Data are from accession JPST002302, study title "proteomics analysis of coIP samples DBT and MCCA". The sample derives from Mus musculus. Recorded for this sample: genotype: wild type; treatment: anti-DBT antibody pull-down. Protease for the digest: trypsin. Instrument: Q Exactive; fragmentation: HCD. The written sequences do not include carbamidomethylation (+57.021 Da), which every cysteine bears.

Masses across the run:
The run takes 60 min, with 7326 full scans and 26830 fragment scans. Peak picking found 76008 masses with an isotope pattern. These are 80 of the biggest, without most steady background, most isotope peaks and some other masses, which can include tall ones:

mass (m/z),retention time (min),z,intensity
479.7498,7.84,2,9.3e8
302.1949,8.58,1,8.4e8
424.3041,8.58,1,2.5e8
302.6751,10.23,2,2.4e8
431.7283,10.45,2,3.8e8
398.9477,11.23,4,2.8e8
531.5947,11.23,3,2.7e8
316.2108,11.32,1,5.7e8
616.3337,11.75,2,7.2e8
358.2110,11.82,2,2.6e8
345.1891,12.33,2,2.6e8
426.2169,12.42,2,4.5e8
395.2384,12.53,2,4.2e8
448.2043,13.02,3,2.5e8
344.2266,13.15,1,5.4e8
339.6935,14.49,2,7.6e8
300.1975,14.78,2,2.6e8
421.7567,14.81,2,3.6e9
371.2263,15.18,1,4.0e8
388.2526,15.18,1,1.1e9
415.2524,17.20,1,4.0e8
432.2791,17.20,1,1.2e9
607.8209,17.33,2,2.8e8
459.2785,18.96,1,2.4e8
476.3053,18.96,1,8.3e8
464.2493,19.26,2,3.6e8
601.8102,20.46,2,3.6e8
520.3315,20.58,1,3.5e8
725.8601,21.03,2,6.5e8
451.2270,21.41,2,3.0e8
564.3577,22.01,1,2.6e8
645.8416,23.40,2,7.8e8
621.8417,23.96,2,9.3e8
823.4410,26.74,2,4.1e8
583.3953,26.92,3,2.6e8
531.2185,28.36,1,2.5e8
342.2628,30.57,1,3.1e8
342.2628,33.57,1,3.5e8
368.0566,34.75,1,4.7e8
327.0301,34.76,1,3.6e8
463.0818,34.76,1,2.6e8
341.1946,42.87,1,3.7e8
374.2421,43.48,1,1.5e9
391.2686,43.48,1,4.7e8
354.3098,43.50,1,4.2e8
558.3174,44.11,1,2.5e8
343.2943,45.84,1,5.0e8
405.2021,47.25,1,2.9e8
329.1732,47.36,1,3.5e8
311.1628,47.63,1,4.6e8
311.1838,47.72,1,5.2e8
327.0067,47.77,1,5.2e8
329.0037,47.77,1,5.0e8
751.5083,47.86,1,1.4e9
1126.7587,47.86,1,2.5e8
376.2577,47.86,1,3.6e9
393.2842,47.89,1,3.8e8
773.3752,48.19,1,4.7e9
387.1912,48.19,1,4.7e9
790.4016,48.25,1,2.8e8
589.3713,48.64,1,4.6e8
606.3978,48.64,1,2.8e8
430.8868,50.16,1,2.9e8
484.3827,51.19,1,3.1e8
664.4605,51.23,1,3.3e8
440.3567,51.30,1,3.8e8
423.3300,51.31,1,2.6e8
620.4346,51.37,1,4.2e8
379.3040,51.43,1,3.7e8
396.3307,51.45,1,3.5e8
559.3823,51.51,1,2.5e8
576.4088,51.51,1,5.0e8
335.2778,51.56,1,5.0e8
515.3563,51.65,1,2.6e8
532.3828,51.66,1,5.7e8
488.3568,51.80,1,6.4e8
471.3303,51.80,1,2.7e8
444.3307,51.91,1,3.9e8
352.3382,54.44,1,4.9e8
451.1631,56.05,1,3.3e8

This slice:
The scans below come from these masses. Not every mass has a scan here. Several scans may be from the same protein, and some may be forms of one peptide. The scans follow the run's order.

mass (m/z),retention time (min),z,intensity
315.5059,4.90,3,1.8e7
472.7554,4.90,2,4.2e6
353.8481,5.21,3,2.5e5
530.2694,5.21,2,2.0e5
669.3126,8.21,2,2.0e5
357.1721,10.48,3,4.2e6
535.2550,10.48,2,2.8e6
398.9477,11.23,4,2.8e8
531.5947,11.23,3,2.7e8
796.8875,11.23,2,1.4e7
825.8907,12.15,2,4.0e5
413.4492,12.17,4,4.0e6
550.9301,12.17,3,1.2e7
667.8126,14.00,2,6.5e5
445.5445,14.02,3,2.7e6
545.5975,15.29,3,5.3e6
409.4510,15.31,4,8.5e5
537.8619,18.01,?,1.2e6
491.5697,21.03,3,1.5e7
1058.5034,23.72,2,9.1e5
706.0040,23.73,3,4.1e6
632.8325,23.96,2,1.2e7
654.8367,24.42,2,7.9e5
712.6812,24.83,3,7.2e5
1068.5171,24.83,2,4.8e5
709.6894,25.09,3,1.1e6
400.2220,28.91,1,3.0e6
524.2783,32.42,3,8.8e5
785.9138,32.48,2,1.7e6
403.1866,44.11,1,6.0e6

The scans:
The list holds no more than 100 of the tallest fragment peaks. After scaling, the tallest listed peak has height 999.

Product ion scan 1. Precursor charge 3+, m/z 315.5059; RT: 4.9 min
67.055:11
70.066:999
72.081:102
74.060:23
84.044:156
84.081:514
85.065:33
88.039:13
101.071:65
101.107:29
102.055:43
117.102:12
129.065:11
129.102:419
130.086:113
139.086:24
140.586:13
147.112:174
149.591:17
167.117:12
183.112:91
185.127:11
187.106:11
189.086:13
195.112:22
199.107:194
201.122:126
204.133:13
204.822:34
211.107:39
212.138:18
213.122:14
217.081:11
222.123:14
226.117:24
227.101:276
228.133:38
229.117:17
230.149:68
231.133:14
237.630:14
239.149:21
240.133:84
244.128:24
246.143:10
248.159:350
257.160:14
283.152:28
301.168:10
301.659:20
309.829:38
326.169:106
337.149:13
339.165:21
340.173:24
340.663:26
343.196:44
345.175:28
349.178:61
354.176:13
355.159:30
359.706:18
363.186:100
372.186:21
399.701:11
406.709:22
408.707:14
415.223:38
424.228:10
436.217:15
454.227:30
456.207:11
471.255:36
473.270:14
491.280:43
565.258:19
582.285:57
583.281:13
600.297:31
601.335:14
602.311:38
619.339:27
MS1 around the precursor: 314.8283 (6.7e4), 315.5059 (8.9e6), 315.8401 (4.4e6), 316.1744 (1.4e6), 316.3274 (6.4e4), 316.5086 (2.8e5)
Fragment assignments: {"y1 +K": 147.112, "y1^2": 74.060, "y2 +T": 248.159, "y3 +D": 363.186, "y4 +K": 491.280, "y4^2": 246.143, "y5 +Q": 619.339, "y6^2 +V": 359.706, "y7^2 +E": 424.228, "b2 +PE": 227.101, "b3 +V": 326.169, "b4 +Q": 454.227, "b6^2 +KD": 349.178, "b7^2 +T": 399.701, "y1-H2O": 129.102, "y1-NH3": 130.086, "y2-H2O": 230.149, "y2-NH3": 231.133, "y3-H2O": 345.175, "y4-H2O": 473.270, "y4-NH3^2": 237.630, "y5-NH3": 602.311, "y5-H2O^2": 301.168, "y5-NH3^2": 301.659, "y7-H2O^2": 415.223, "b4-H2O": 436.217, "b5-NH3^2": 283.152, "b6-H2O^2": 340.173, "b6-NH3^2": 340.663, "a2": 199.107, "precursor-NH3^3": 309.829, "int(DT-CO)": 189.086, "int(EV-CO)": 201.122, "int(EV-H2O)": 211.107, "int(DT)": 217.081, "int(VQ)": 228.133, "int(EV)": 229.117, "int(KD)": 244.128, "int(QK)": 257.160, "int(QKD)": 372.186, "int(VQKD)": 471.255, "immonium P": 70.066, "immonium V": 72.081, "immonium E-H2O": 84.044, "immonium K-NH3": 84.081, "immonium D": 88.039, "immonium Q": 101.071, "immonium K": 101.107, "immonium E": 102.055}
Potential peptides:
* PEVQKDTK 0.99

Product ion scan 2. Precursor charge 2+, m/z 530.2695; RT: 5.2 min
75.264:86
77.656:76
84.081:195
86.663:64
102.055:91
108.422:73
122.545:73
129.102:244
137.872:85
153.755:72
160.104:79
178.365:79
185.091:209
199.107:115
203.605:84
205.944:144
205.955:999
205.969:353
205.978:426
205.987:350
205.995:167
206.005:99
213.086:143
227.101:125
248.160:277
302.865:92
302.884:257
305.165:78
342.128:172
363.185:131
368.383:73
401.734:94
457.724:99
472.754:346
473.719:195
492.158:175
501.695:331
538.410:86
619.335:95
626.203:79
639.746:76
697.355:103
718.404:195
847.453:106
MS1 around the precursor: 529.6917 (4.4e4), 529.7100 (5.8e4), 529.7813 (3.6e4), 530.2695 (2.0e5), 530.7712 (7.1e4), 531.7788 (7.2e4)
Against scan 1, the neutral mass is about 115.03 Da heavier. Shared peaks include scan 1's y2, y3 and y5. Moved by the same mass: that scan's b2 to 342.128 (b3 here).
Fragment assignments: {"y2 +TK": 248.160, "y3 +D": 363.185, "y5 +QK": 619.335, "y6 +V": 718.404, "y7 +E": 847.453, "y8^2 +P": 472.754, "b2 +DP": 213.086, "b3 +E": 342.128, "b6 +VQK": 697.355, "y1-H2O": 129.102, "a2": 185.091, "immonium K-NH3": 84.081, "immonium E": 102.055}
Potential peptides:
* DPEVQKDTK 0.99

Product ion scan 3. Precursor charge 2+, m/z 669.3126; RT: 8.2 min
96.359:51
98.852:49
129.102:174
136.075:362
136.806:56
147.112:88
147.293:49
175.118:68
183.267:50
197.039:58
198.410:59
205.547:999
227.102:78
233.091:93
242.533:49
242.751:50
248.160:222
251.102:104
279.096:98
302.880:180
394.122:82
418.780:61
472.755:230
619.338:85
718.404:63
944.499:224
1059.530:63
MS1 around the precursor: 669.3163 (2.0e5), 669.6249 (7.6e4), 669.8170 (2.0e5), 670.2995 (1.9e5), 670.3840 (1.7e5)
Against scan 2, the neutral mass is about 278.09 Da heavier. Recurring here: that scan's y2, y5, y6 and y8^2.
Fragment assignments: {"y1 +K": 147.112, "y2 +T": 248.160, "y5 +QKD": 619.338, "y6 +V": 718.404, "y8 +PE": 944.499, "y8^2": 472.755, "y9 +D": 1059.530, "b2 +YD": 279.096, "b3 +D": 394.122, "y1-H2O": 129.102, "a2": 251.102, "int(PE)": 227.102, "immonium Y": 136.075}
Potential peptides:
* YDDPEVQKDTK 0.99

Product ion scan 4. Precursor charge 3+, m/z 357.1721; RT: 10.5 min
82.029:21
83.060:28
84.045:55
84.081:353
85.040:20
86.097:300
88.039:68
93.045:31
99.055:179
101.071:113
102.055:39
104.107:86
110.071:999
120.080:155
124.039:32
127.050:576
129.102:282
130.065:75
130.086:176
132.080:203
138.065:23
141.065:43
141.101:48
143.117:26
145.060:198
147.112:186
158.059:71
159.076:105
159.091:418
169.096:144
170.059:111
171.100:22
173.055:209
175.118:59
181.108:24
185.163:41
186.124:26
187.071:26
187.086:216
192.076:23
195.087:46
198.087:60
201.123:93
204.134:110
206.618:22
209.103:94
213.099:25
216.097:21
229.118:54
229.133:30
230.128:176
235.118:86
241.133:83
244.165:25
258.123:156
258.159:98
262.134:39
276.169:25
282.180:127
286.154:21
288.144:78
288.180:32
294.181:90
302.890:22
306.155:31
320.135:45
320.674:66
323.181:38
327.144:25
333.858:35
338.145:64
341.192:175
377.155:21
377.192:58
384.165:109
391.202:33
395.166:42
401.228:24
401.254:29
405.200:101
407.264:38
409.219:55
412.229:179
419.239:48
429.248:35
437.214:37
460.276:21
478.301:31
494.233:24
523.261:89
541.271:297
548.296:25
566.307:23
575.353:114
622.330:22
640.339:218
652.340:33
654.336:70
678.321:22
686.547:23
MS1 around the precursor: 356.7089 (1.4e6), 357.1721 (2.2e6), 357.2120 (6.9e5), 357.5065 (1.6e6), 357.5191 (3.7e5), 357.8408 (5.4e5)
Fragment assignments: {"y1 +K": 147.112, "y2 +G": 204.134, "y3 +H": 341.192, "y3^2": 171.100, "y4 +A": 412.229, "y4^2": 206.618, "y5 +E": 541.271, "y6 +V": 640.339, "y6^2": 320.674, "b2 +GD": 173.055, "y1-H2O": 129.102, "y1-NH3": 130.086, "y2-H2O": 186.124, "y3-H2O": 323.181, "y5-H2O": 523.261, "y5-H2O^2": 262.134, "y6-H2O": 622.330, "y7-NH3^2": 405.200, "a2": 145.060, "a3": 216.097, "int(EAH-H2O)": 320.135, "int(EAH)": 338.145, "int(EAHG)": 395.166, "int(VEAH)": 437.214, "immonium E-H2O": 84.045, "immonium K-NH3": 84.081, "immonium D": 88.039, "immonium E": 102.055, "immonium H": 110.071, "immonium W": 159.091}
Potential peptides:
* GDAWVEAHGK 0.99

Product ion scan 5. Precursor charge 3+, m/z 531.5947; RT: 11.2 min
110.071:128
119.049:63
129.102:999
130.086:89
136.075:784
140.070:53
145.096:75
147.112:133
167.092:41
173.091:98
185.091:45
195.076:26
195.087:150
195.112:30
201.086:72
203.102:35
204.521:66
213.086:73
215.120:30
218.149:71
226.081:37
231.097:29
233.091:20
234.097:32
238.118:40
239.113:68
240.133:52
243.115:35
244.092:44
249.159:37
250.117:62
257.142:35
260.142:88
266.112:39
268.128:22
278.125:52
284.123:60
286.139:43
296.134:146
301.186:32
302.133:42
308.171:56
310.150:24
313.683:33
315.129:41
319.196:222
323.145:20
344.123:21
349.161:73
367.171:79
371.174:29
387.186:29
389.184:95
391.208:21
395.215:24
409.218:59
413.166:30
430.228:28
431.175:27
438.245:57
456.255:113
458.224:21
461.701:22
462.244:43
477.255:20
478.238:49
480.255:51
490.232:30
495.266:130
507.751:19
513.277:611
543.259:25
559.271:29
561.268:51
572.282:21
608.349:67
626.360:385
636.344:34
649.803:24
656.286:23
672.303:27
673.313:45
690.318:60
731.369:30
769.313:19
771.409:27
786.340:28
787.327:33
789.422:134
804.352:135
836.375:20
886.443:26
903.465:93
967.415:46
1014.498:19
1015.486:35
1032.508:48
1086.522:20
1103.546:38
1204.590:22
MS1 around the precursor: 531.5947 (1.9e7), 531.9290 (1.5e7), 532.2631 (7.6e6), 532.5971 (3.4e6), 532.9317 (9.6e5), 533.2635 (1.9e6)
Fragment assignments: {"y1 +K": 147.112, "y2 +A": 218.149, "y3 +T": 319.196, "y4 +H": 456.255, "y5 +G": 513.277, "y5^2": 257.142, "y6 +L": 626.360, "y6^2": 313.683, "y7 +Y": 789.422, "y7^2": 395.215, "y8 +N": 903.465, "y9 +E": 1032.508, "y10 +A": 1103.546, "y11 +T": 1204.590, "y13^2 +KE": 731.369, "b2 +MK": 260.142, "b3 +E": 389.184, "b4 +T": 490.232, "b5 +A": 561.268, "b7 +EN": 804.352, "b8 +Y": 967.415, "y1-H2O": 129.102, "y1-NH3": 130.086, "y3-H2O": 301.186, "y4-H2O": 438.245, "y5-H2O": 495.266, "y6-H2O": 608.349, "y7-H2O": 771.409, "y8-NH3": 886.443, "y9-H2O": 1014.498, "y9-NH3": 1015.486, "y9-H2O^2": 507.751, "y10-NH3": 1086.522, "b2-NH3": 243.115, "b3-H2O": 371.174, "b5-H2O": 543.259, "b6-H2O": 672.303, "b7-H2O": 786.340, "b7-NH3": 787.327, "int(TA-CO)": 145.096, "int(GH-CO)": 167.092, "int(TA)": 173.091, "int(GH)": 195.087, "int(AE)": 201.086, "int(ET-CO)": 203.102, "int(ET-H2O)": 213.086, "int(EN-H2O)": 226.081, "int(ET)": 231.097, "int(HT)": 239.113, "int(EN)": 244.092, "int(GHT-H2O)": 278.125, "int(ETA-H2O)": 284.123, "int(GHT)": 296.134, "int(ETA)": 302.133, "int(LGH)": 308.171, "int(HTA)": 310.150, "int(AEN)": 315.129, "int(GHTA)": 367.171, "int(LGHT)": 409.218, "int(KETA)": 430.228, "int(ETAE)": 431.175, "immonium H": 110.071, "immonium Y": 136.075}
Potential peptides:
* MKETAENYLGHTAK 0.99

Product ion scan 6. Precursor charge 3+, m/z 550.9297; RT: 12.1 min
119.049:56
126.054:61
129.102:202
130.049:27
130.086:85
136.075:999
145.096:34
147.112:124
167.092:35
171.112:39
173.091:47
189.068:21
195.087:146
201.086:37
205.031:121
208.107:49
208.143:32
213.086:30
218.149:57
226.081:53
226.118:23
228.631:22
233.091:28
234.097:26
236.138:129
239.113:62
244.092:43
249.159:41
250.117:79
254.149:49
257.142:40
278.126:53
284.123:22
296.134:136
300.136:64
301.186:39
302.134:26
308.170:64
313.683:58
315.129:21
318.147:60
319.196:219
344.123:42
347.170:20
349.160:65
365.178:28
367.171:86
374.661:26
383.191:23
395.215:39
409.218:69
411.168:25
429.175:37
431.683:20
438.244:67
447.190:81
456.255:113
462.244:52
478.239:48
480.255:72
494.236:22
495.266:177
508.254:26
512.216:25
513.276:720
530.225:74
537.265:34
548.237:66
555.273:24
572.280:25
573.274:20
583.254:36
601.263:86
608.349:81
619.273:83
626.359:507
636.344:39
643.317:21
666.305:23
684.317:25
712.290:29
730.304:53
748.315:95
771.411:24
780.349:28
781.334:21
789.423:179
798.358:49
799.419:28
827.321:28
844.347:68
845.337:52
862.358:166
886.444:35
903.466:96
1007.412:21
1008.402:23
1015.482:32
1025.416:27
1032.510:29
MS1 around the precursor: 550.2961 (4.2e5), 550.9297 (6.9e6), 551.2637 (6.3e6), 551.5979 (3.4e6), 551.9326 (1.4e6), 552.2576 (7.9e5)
Compared with scan 5, this peptide measures about 58.01 Da heavier. The peaks in common include that scan's y5, y5^2, y6, y6^2, y7, y7^2, y8 and y9. Moved by the same mass: that scan's b2 to 318.147, b3 to 447.190, b4 to 548.237, b5 to 619.273, b7 to 862.358.
Fragment assignments: {"y1 +K": 147.112, "y2 +A": 218.149, "y3 +T": 319.196, "y4 +H": 456.255, "y4^2": 228.631, "y5 +G": 513.276, "y5^2": 257.142, "y6 +L": 626.359, "y6^2": 313.683, "y7 +Y": 789.423, "y7^2": 395.215, "y8 +N": 903.466, "y9 +E": 1032.510, "b2 +[Acetyl]-M[Oxidation]K": 318.147, "b3 +E": 447.190, "b4 +T": 548.237, "b5 +A": 619.273, "b6 +E": 748.315, "b6^2": 374.661, "b7 +N": 862.358, "b7^2": 431.683, "b8 +Y": 1025.416, "y1-H2O": 129.102, "y1-NH3": 130.086, "y3-H2O": 301.186, "y4-H2O": 438.244, "y5-H2O": 495.266, "y6-H2O": 608.349, "y7-H2O": 771.411, "y8-NH3": 886.444, "y9-NH3": 1015.482, "b2-CH4SO": 254.149, "b2-H2O": 300.136, "b3-CH4SO": 383.191, "b3-H2O": 429.175, "b4-H2O": 530.225, "b5-CH4SO": 555.273, "b5-H2O": 601.263, "b6-CH4SO": 684.317, "b6-H2O": 730.304, "b7-CH4SO": 798.358, "b7-H2O": 844.347, "b7-NH3": 845.337, "b8-H2O": 1007.412, "b8-NH3": 1008.402, "int(TA-CO)": 145.096, "int(GH-CO)": 167.092, "int(LG)": 171.112, "int(TA)": 173.091, "int(GH)": 195.087, "int(AE)": 201.086, "int(EN-H2O)": 226.081, "int(HT)": 239.113, "int(EN)": 244.092, "int(GHT-H2O)": 278.126, "int(ETA-H2O)": 284.123, "int(GHT)": 296.134, "int(ETA)": 302.134, "int(LGH)": 308.170, "int(AEN)": 315.129, "int(GHTA)": 367.171, "int(LGHT)": 409.218, "immonium Y": 136.075}
Potential peptides:
* [Acetyl]-M[Oxidation]KETAENYLGHTAK 0.99

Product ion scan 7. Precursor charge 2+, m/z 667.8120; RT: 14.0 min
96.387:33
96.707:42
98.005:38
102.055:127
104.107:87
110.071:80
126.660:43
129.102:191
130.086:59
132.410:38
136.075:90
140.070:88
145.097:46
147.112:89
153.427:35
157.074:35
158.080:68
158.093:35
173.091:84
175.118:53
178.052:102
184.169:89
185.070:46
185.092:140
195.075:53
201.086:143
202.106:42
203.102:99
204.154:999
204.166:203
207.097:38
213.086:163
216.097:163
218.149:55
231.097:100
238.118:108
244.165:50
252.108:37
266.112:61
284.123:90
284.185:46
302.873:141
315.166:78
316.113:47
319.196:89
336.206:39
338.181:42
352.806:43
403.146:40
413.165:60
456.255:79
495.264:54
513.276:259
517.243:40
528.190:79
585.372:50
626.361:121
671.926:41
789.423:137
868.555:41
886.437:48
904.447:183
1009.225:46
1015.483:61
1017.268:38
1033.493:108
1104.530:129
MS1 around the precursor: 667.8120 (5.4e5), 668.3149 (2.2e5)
Compared with scan 5, the neutral mass is about 258.15 Da lighter. Shared peaks include scan 5's y1, y2, y3, y4, y5, y6 and y7.
Fragment assignments: {"y1 +K": 147.112, "y2 +A": 218.149, "y3 +T": 319.196, "y4 +H": 456.255, "y5 +G": 513.276, "y6 +L": 626.361, "y7 +Y": 789.423, "y8 +N[Deamidated]": 904.447, "y9 +E": 1033.493, "y9^2": 517.243, "y10 +A": 1104.530, "b2 +ET": 231.097, "y1-H2O": 129.102, "y1-NH3": 130.086, "y5-H2O": 495.264, "y8-H2O": 886.437, "y9-H2O": 1015.483, "b2-H2O": 213.086, "b3-H2O": 284.123, "b4-H2O": 413.165, "b5-H2O": 528.190, "a1": 102.055, "a2": 203.102, "int(AEN[Deamidated])": 316.113, "immonium H": 110.071, "immonium Y": 136.075}
Potential peptides:
* ETAEN[Deamidated]YLGHTAK 0.99

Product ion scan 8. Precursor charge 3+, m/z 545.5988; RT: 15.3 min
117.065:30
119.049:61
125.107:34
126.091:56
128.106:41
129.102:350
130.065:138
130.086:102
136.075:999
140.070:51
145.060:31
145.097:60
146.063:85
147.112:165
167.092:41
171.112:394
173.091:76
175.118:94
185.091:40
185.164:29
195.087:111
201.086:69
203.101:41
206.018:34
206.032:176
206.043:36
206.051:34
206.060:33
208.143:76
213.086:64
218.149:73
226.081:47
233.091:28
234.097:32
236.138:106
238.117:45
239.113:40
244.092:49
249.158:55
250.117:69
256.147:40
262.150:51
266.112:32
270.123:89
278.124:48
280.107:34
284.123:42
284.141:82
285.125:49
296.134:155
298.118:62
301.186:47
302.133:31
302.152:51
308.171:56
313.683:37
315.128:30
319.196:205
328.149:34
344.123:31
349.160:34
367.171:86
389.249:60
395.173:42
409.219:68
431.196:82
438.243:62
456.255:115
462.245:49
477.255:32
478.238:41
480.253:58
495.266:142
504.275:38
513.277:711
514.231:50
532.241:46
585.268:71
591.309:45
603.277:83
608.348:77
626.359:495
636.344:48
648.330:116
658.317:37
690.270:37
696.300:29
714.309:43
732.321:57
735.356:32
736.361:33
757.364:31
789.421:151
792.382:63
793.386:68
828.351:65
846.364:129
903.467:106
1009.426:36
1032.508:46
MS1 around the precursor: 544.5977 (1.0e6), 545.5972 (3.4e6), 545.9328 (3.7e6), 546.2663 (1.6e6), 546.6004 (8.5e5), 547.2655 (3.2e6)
Relative to scan 6, the neutral mass is about 15.99 Da lighter. The peaks in common include scan 6's y3, y4, y5, y6, y6^2, y7, y8 and y9. Moved by the same mass: scan 6's b2 to 302.152, b3 to 431.196, b4 to 532.241, b5 to 603.277, b6 to 732.321.
Fragment assignments: {"y1 +K": 147.112, "y2 +A": 218.149, "y3 +T": 319.196, "y4 +H": 456.255, "y5 +G": 513.277, "y6 +L": 626.359, "y6^2": 313.683, "y7 +Y": 789.421, "y8 +N": 903.467, "y9 +E": 1032.508, "b2 +[Acetyl]-MK": 302.152, "b3 +E": 431.196, "b4 +T": 532.241, "b5 +A": 603.277, "b6 +E": 732.321, "b7 +N": 846.364, "b8 +Y": 1009.426, "y1-H2O": 129.102, "y1-NH3": 130.086, "y3-H2O": 301.186, "y4-H2O": 438.243, "y5-H2O": 495.266, "y6-H2O": 608.348, "y12-H2O^2": 658.317, "b2-H2O": 284.141, "b2-NH3": 285.125, "b4-H2O": 514.231, "b5-H2O": 585.268, "b6-H2O": 714.309, "b7-H2O": 828.351, "a1": 146.063, "int(TA-CO)": 145.097, "int(GH-CO)": 167.092, "int(LG)": 171.112, "int(TA)": 173.091, "int(GH)": 195.087, "int(AE)": 201.086, "int(EN-H2O)": 226.081, "int(HT)": 239.113, "int(EN)": 244.092, "int(GHT-H2O)": 278.124, "int(ETA-H2O)": 284.123, "int(GHT)": 296.134, "int(ETA)": 302.133, "int(LGH)": 308.171, "int(AEN)": 315.128, "int(GHTA)": 367.171, "int(LGHT)": 409.219, "immonium Y": 136.075}
Potential peptides:
* [Acetyl]-MKETAENYLGHTAK 0.99

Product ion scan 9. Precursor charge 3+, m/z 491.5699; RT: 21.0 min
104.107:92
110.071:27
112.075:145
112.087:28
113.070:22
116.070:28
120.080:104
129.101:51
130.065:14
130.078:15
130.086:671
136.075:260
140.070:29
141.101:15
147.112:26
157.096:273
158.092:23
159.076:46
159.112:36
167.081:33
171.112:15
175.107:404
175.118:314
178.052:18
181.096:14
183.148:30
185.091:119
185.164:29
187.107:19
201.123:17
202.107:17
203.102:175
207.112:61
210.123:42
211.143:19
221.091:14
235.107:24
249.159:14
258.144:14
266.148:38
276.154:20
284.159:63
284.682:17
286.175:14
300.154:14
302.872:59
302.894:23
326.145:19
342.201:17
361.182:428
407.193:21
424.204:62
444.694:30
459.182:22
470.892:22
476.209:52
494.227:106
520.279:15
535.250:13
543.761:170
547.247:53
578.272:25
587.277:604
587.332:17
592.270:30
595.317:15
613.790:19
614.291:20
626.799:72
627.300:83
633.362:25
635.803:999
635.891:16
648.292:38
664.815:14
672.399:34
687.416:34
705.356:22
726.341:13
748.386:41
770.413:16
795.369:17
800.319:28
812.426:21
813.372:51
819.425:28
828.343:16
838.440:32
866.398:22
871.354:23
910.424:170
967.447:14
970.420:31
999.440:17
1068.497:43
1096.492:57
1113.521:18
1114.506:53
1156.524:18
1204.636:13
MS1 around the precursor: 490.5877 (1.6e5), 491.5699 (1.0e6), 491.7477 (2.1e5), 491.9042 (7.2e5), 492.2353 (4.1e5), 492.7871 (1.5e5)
Fragment assignments: -
Potential peptides: no peptide assigned

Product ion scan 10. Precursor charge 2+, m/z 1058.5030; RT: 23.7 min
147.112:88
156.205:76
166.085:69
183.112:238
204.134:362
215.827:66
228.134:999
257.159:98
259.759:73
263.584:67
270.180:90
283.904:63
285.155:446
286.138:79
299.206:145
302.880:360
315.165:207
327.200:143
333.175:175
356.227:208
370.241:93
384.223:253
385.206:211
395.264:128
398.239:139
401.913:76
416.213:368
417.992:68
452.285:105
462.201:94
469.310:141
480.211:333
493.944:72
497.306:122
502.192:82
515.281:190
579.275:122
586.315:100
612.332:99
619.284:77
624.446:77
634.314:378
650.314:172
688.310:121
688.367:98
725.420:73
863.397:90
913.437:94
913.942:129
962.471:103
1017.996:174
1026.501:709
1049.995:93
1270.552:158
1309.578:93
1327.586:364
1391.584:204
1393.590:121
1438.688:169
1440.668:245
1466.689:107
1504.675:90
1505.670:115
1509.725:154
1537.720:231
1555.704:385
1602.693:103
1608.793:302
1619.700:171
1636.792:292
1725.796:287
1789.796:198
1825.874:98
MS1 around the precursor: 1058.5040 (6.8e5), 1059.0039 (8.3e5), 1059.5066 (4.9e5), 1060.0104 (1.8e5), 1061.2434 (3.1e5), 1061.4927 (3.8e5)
Fragment assignments: -
Potential peptides: no peptide assigned

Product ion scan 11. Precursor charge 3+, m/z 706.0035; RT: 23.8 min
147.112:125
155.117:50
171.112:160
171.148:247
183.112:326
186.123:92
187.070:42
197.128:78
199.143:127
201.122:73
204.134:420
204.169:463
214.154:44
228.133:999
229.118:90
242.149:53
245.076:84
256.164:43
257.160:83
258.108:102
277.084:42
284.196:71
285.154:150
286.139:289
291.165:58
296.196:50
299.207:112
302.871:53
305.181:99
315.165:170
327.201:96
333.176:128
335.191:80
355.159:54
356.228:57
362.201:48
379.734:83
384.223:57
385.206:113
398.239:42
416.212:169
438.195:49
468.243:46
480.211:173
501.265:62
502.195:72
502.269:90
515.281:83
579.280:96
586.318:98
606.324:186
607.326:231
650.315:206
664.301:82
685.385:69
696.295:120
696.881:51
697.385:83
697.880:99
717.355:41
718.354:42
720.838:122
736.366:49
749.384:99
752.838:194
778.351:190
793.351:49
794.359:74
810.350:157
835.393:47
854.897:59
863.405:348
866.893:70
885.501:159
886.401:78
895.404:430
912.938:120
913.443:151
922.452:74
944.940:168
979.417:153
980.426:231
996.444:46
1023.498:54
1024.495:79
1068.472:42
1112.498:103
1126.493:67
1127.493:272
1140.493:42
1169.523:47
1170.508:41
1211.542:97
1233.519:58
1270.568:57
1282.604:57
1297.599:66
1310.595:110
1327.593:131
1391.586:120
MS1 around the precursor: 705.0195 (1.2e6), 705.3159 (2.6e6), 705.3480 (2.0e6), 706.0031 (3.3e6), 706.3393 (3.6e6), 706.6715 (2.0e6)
Fragment assignments: -
Potential peptides: not identified

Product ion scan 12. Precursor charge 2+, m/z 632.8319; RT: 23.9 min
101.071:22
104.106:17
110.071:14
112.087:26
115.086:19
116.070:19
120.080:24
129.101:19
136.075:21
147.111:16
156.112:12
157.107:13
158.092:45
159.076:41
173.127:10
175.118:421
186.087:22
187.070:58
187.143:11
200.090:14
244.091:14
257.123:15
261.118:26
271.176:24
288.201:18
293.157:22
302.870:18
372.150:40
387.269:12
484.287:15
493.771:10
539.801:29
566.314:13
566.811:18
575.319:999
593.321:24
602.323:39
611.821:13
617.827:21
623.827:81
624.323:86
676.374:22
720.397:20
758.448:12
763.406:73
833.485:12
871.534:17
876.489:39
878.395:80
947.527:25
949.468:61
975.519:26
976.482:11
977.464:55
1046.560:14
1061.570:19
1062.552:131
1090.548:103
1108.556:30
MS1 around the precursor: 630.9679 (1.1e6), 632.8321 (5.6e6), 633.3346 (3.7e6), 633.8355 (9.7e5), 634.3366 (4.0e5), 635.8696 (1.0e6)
Fragment assignments: -
Potential peptides: not identified

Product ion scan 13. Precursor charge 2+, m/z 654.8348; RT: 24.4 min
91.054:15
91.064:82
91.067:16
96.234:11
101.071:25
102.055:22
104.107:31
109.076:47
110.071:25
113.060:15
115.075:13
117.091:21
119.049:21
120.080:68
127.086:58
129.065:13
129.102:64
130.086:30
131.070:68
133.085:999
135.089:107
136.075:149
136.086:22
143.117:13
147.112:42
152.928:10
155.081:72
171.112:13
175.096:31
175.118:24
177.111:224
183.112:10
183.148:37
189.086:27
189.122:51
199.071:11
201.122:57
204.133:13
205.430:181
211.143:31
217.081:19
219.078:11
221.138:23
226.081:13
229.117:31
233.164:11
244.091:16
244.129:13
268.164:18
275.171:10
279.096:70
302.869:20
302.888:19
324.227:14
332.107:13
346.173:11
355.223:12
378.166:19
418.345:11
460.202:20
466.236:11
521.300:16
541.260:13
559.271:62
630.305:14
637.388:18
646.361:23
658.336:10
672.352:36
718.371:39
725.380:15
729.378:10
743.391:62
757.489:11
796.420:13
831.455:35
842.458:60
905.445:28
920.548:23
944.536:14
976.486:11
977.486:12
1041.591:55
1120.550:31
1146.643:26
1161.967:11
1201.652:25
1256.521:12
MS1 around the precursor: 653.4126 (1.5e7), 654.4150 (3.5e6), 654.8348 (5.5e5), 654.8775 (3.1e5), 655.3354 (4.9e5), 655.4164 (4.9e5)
Fragment assignments: {"y2 +LG": 189.122, "b2 +SE": 217.081, "b3 +D": 332.107, "b4 +K": 460.202, "b5 +V": 559.271, "b6 +I": 672.352, "b7 +A": 743.391, "b8 +V": 842.458, "b10 +YD": 1120.550, "y2-H2O": 171.112, "y8-H2O": 831.455, "b2-H2O": 199.071, "b5-H2O": 541.260, "b7-H2O": 725.380, "a2": 189.086, "immonium E": 102.055, "immonium Y": 136.075}
Potential peptides:
* SEDKVIAVYDLG 0.95

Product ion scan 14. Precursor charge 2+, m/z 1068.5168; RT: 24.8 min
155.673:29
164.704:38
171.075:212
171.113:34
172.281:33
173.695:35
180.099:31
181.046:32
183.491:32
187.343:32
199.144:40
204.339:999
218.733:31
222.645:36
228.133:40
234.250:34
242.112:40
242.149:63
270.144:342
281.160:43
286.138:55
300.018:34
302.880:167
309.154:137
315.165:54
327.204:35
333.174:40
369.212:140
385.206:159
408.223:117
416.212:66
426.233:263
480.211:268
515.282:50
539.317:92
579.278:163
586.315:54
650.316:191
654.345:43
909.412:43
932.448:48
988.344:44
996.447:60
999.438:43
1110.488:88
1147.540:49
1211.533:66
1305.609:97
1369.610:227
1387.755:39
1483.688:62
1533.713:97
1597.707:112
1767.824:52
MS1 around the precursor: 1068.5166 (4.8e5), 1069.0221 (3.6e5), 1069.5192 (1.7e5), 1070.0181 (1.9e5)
Fragment assignments: {"y3 +EGK": 333.174, "y4 +M[Oxidation]": 480.211, "y5 +V": 579.278, "y6 +A": 650.316, "y8 +CV": 909.412, "y9 +S": 996.447, "y10 +N": 1110.488, "y11 +T": 1211.533, "y13 +GT": 1369.610, "y15 +DL": 1597.707, "y17 +GI": 1767.824, "b2 +[Acetyl]-GA": 171.075, "b3 +V": 270.144, "b4 +V": 369.212, "b5 +G": 426.233, "b6 +I": 539.317, "b7 +D": 654.345, "y3-H2O": 315.165, "y4-CH4SO": 416.212, "y5-CH4SO": 515.282, "y6-CH4SO": 586.315, "y9-CH4SO": 932.448, "y11-CH4SO": 1147.540, "y13-CH4SO": 1305.609, "y15-CH4SO": 1533.713, "b5-H2O": 408.223, "a3": 242.149, "int(AV)": 171.113, "int(VV)": 199.144, "int(GID)": 286.138, "int(AVVG)": 327.204, "int(VGID)": 385.206}
Potential peptides:
* [Acetyl]-GAVVGIDLGTTNSCVAVM[Oxidation]EGK 0.85

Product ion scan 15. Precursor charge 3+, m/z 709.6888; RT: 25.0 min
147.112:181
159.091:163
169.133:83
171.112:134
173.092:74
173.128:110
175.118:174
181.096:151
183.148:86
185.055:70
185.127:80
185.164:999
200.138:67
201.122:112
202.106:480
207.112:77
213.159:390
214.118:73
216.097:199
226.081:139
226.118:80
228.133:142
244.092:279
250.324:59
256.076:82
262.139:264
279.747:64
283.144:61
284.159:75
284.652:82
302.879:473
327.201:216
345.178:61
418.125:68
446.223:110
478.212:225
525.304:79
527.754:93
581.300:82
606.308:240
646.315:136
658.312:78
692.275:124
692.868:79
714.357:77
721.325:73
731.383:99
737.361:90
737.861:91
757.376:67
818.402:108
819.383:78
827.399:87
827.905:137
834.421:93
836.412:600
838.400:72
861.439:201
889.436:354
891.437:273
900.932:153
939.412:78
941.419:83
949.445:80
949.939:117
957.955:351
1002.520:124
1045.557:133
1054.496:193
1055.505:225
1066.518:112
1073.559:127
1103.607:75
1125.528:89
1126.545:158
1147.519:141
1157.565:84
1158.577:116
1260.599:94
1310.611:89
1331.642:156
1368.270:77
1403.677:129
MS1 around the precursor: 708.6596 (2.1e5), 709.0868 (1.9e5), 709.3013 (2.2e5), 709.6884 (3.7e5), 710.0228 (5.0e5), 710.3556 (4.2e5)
Fragment assignments: -
Potential peptides: unknown

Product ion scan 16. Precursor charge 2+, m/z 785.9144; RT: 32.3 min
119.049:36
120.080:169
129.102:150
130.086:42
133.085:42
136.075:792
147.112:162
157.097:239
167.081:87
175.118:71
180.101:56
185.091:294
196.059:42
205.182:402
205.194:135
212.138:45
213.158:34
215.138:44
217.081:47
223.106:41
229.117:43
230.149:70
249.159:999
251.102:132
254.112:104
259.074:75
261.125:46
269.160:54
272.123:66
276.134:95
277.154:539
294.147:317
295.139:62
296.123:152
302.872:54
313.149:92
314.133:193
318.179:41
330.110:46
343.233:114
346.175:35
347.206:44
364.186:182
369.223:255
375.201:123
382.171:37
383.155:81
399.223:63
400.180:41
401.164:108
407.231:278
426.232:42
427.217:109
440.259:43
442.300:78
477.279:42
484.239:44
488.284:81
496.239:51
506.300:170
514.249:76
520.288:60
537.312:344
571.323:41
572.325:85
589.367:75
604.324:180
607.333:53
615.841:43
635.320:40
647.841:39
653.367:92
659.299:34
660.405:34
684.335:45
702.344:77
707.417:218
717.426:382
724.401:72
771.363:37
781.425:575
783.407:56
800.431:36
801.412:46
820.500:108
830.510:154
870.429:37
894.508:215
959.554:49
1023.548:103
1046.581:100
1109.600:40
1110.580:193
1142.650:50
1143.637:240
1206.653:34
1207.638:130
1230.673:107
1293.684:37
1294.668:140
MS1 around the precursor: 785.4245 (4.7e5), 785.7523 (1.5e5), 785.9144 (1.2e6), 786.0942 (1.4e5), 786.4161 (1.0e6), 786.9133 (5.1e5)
Fragment assignments: {"y1 +K": 147.112, "y2 +M[Oxidation]": 294.147, "y3 +L": 407.231, "y4 +V": 506.300, "y5 +F": 653.367, "y6 +A": 724.401, "y7 +G": 781.425, "y8 +I": 894.508, "y9 +Q[Deamidated]": 1023.548, "y10 +S": 1110.580, "y11 +P": 1207.638, "y11^2": 604.324, "y12 +S": 1294.668, "y12^2": 647.841, "b2 +LY": 277.154, "b3 +S": 364.186, "y1-H2O": 129.102, "y1-NH3": 130.086, "y2-CH4SO": 230.149, "y2-H2O": 276.134, "y3-CH4SO": 343.233, "y4-CH4SO": 442.300, "y5-CH4SO": 589.367, "y6-CH4SO": 660.405, "y7-CH4SO": 717.426, "y8-CH4SO": 830.510, "y9-CH4SO": 959.554, "y10-CH4SO": 1046.581, "y11-CH4SO": 1143.637, "y11-CH4SO^2": 572.325, "y12-CH4SO": 1230.673, "y12-CH4SO^2": 615.841, "b3-H2O": 346.175, "b6-H2O": 659.299, "a2": 249.159, "int(SP-CO)": 157.097, "int(SP-H2O)": 167.081, "int(SP)": 185.091, "int(VL)": 213.158, "int(SQ[Deamidated])": 217.081, "int(YS-CO)": 223.106, "int(YS)": 251.102, "int(SPS-H2O)": 254.112, "int(LM[Oxidation])": 261.125, "int(SPS)": 272.123, "int(PSQ[Deamidated]-H2O)": 296.123, "int(PSQ[Deamidated])": 314.133, "int(AFV)": 318.179, "int(GAFV)": 375.201, "int(SPSQ[Deamidated])": 401.164, "int(PSQ[Deamidated]I)": 427.217, "int(PSQ[Deamidated]IG)": 484.239, "immonium F": 120.080, "immonium Y": 136.075}
Potential peptides:
* LYSPSQ[Deamidated]IGAFVLM[Oxidation]K 0.99

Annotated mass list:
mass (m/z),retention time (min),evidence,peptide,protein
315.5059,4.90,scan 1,PEVQKDTK,Hspa9
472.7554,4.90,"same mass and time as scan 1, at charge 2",PEVQKDTK,Hspa9
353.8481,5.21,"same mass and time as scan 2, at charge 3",DPEVQKDTK,Hspa9
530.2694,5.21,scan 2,DPEVQKDTK,Hspa9
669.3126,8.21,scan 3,YDDPEVQKDTK,Hspa9
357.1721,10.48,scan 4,GDAWVEAHGK,Hspa9
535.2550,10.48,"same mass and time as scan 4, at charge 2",GDAWVEAHGK,Hspa9
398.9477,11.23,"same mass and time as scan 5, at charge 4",MKETAENYLGHTAK,Hspa9
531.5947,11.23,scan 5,MKETAENYLGHTAK,Hspa9
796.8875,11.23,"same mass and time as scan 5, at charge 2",MKETAENYLGHTAK,Hspa9
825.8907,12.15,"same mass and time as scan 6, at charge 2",[Acetyl]-M[Oxidation]KETAENYLGHTAK,Hspa9
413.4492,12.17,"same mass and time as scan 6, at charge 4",[Acetyl]-M[Oxidation]KETAENYLGHTAK,Hspa9
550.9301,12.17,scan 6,[Acetyl]-M[Oxidation]KETAENYLGHTAK,Hspa9
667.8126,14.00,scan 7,ETAEN[Deamidated]YLGHTAK,Hspa9
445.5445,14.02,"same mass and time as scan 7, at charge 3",ETAEN[Deamidated]YLGHTAK,Hspa9
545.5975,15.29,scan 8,[Acetyl]-MKETAENYLGHTAK,Hspa9
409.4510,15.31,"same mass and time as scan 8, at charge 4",[Acetyl]-MKETAENYLGHTAK,Hspa9
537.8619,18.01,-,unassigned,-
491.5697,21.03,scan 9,unassigned,-
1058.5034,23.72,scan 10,unassigned,-
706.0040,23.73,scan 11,unassigned,-
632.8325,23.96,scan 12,unassigned,-
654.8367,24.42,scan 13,SEDKVIAVYDLG,Hspa9
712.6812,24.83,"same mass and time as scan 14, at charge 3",[Acetyl]-GAVVGIDLGTTNSCVAVM[Oxidation]EGK,Hspa9
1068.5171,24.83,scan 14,[Acetyl]-GAVVGIDLGTTNSCVAVM[Oxidation]EGK,Hspa9
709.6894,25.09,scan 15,unassigned,-
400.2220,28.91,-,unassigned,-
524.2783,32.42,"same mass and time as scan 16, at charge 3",LYSPSQ[Deamidated]IGAFVLM[Oxidation]K,Hspa9
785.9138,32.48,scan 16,LYSPSQ[Deamidated]IGAFVLM[Oxidation]K,Hspa9
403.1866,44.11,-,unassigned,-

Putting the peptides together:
- Scans 1, 2, 3, 4, 5, 6, 7, 8, 13, 14 and 16: 9 peptides of Stress-70 protein, mitochondrial (Hspa9, P38647). These scans cover residues 53-73, 128-138, 150-187 and 235-246 of its 679 residues.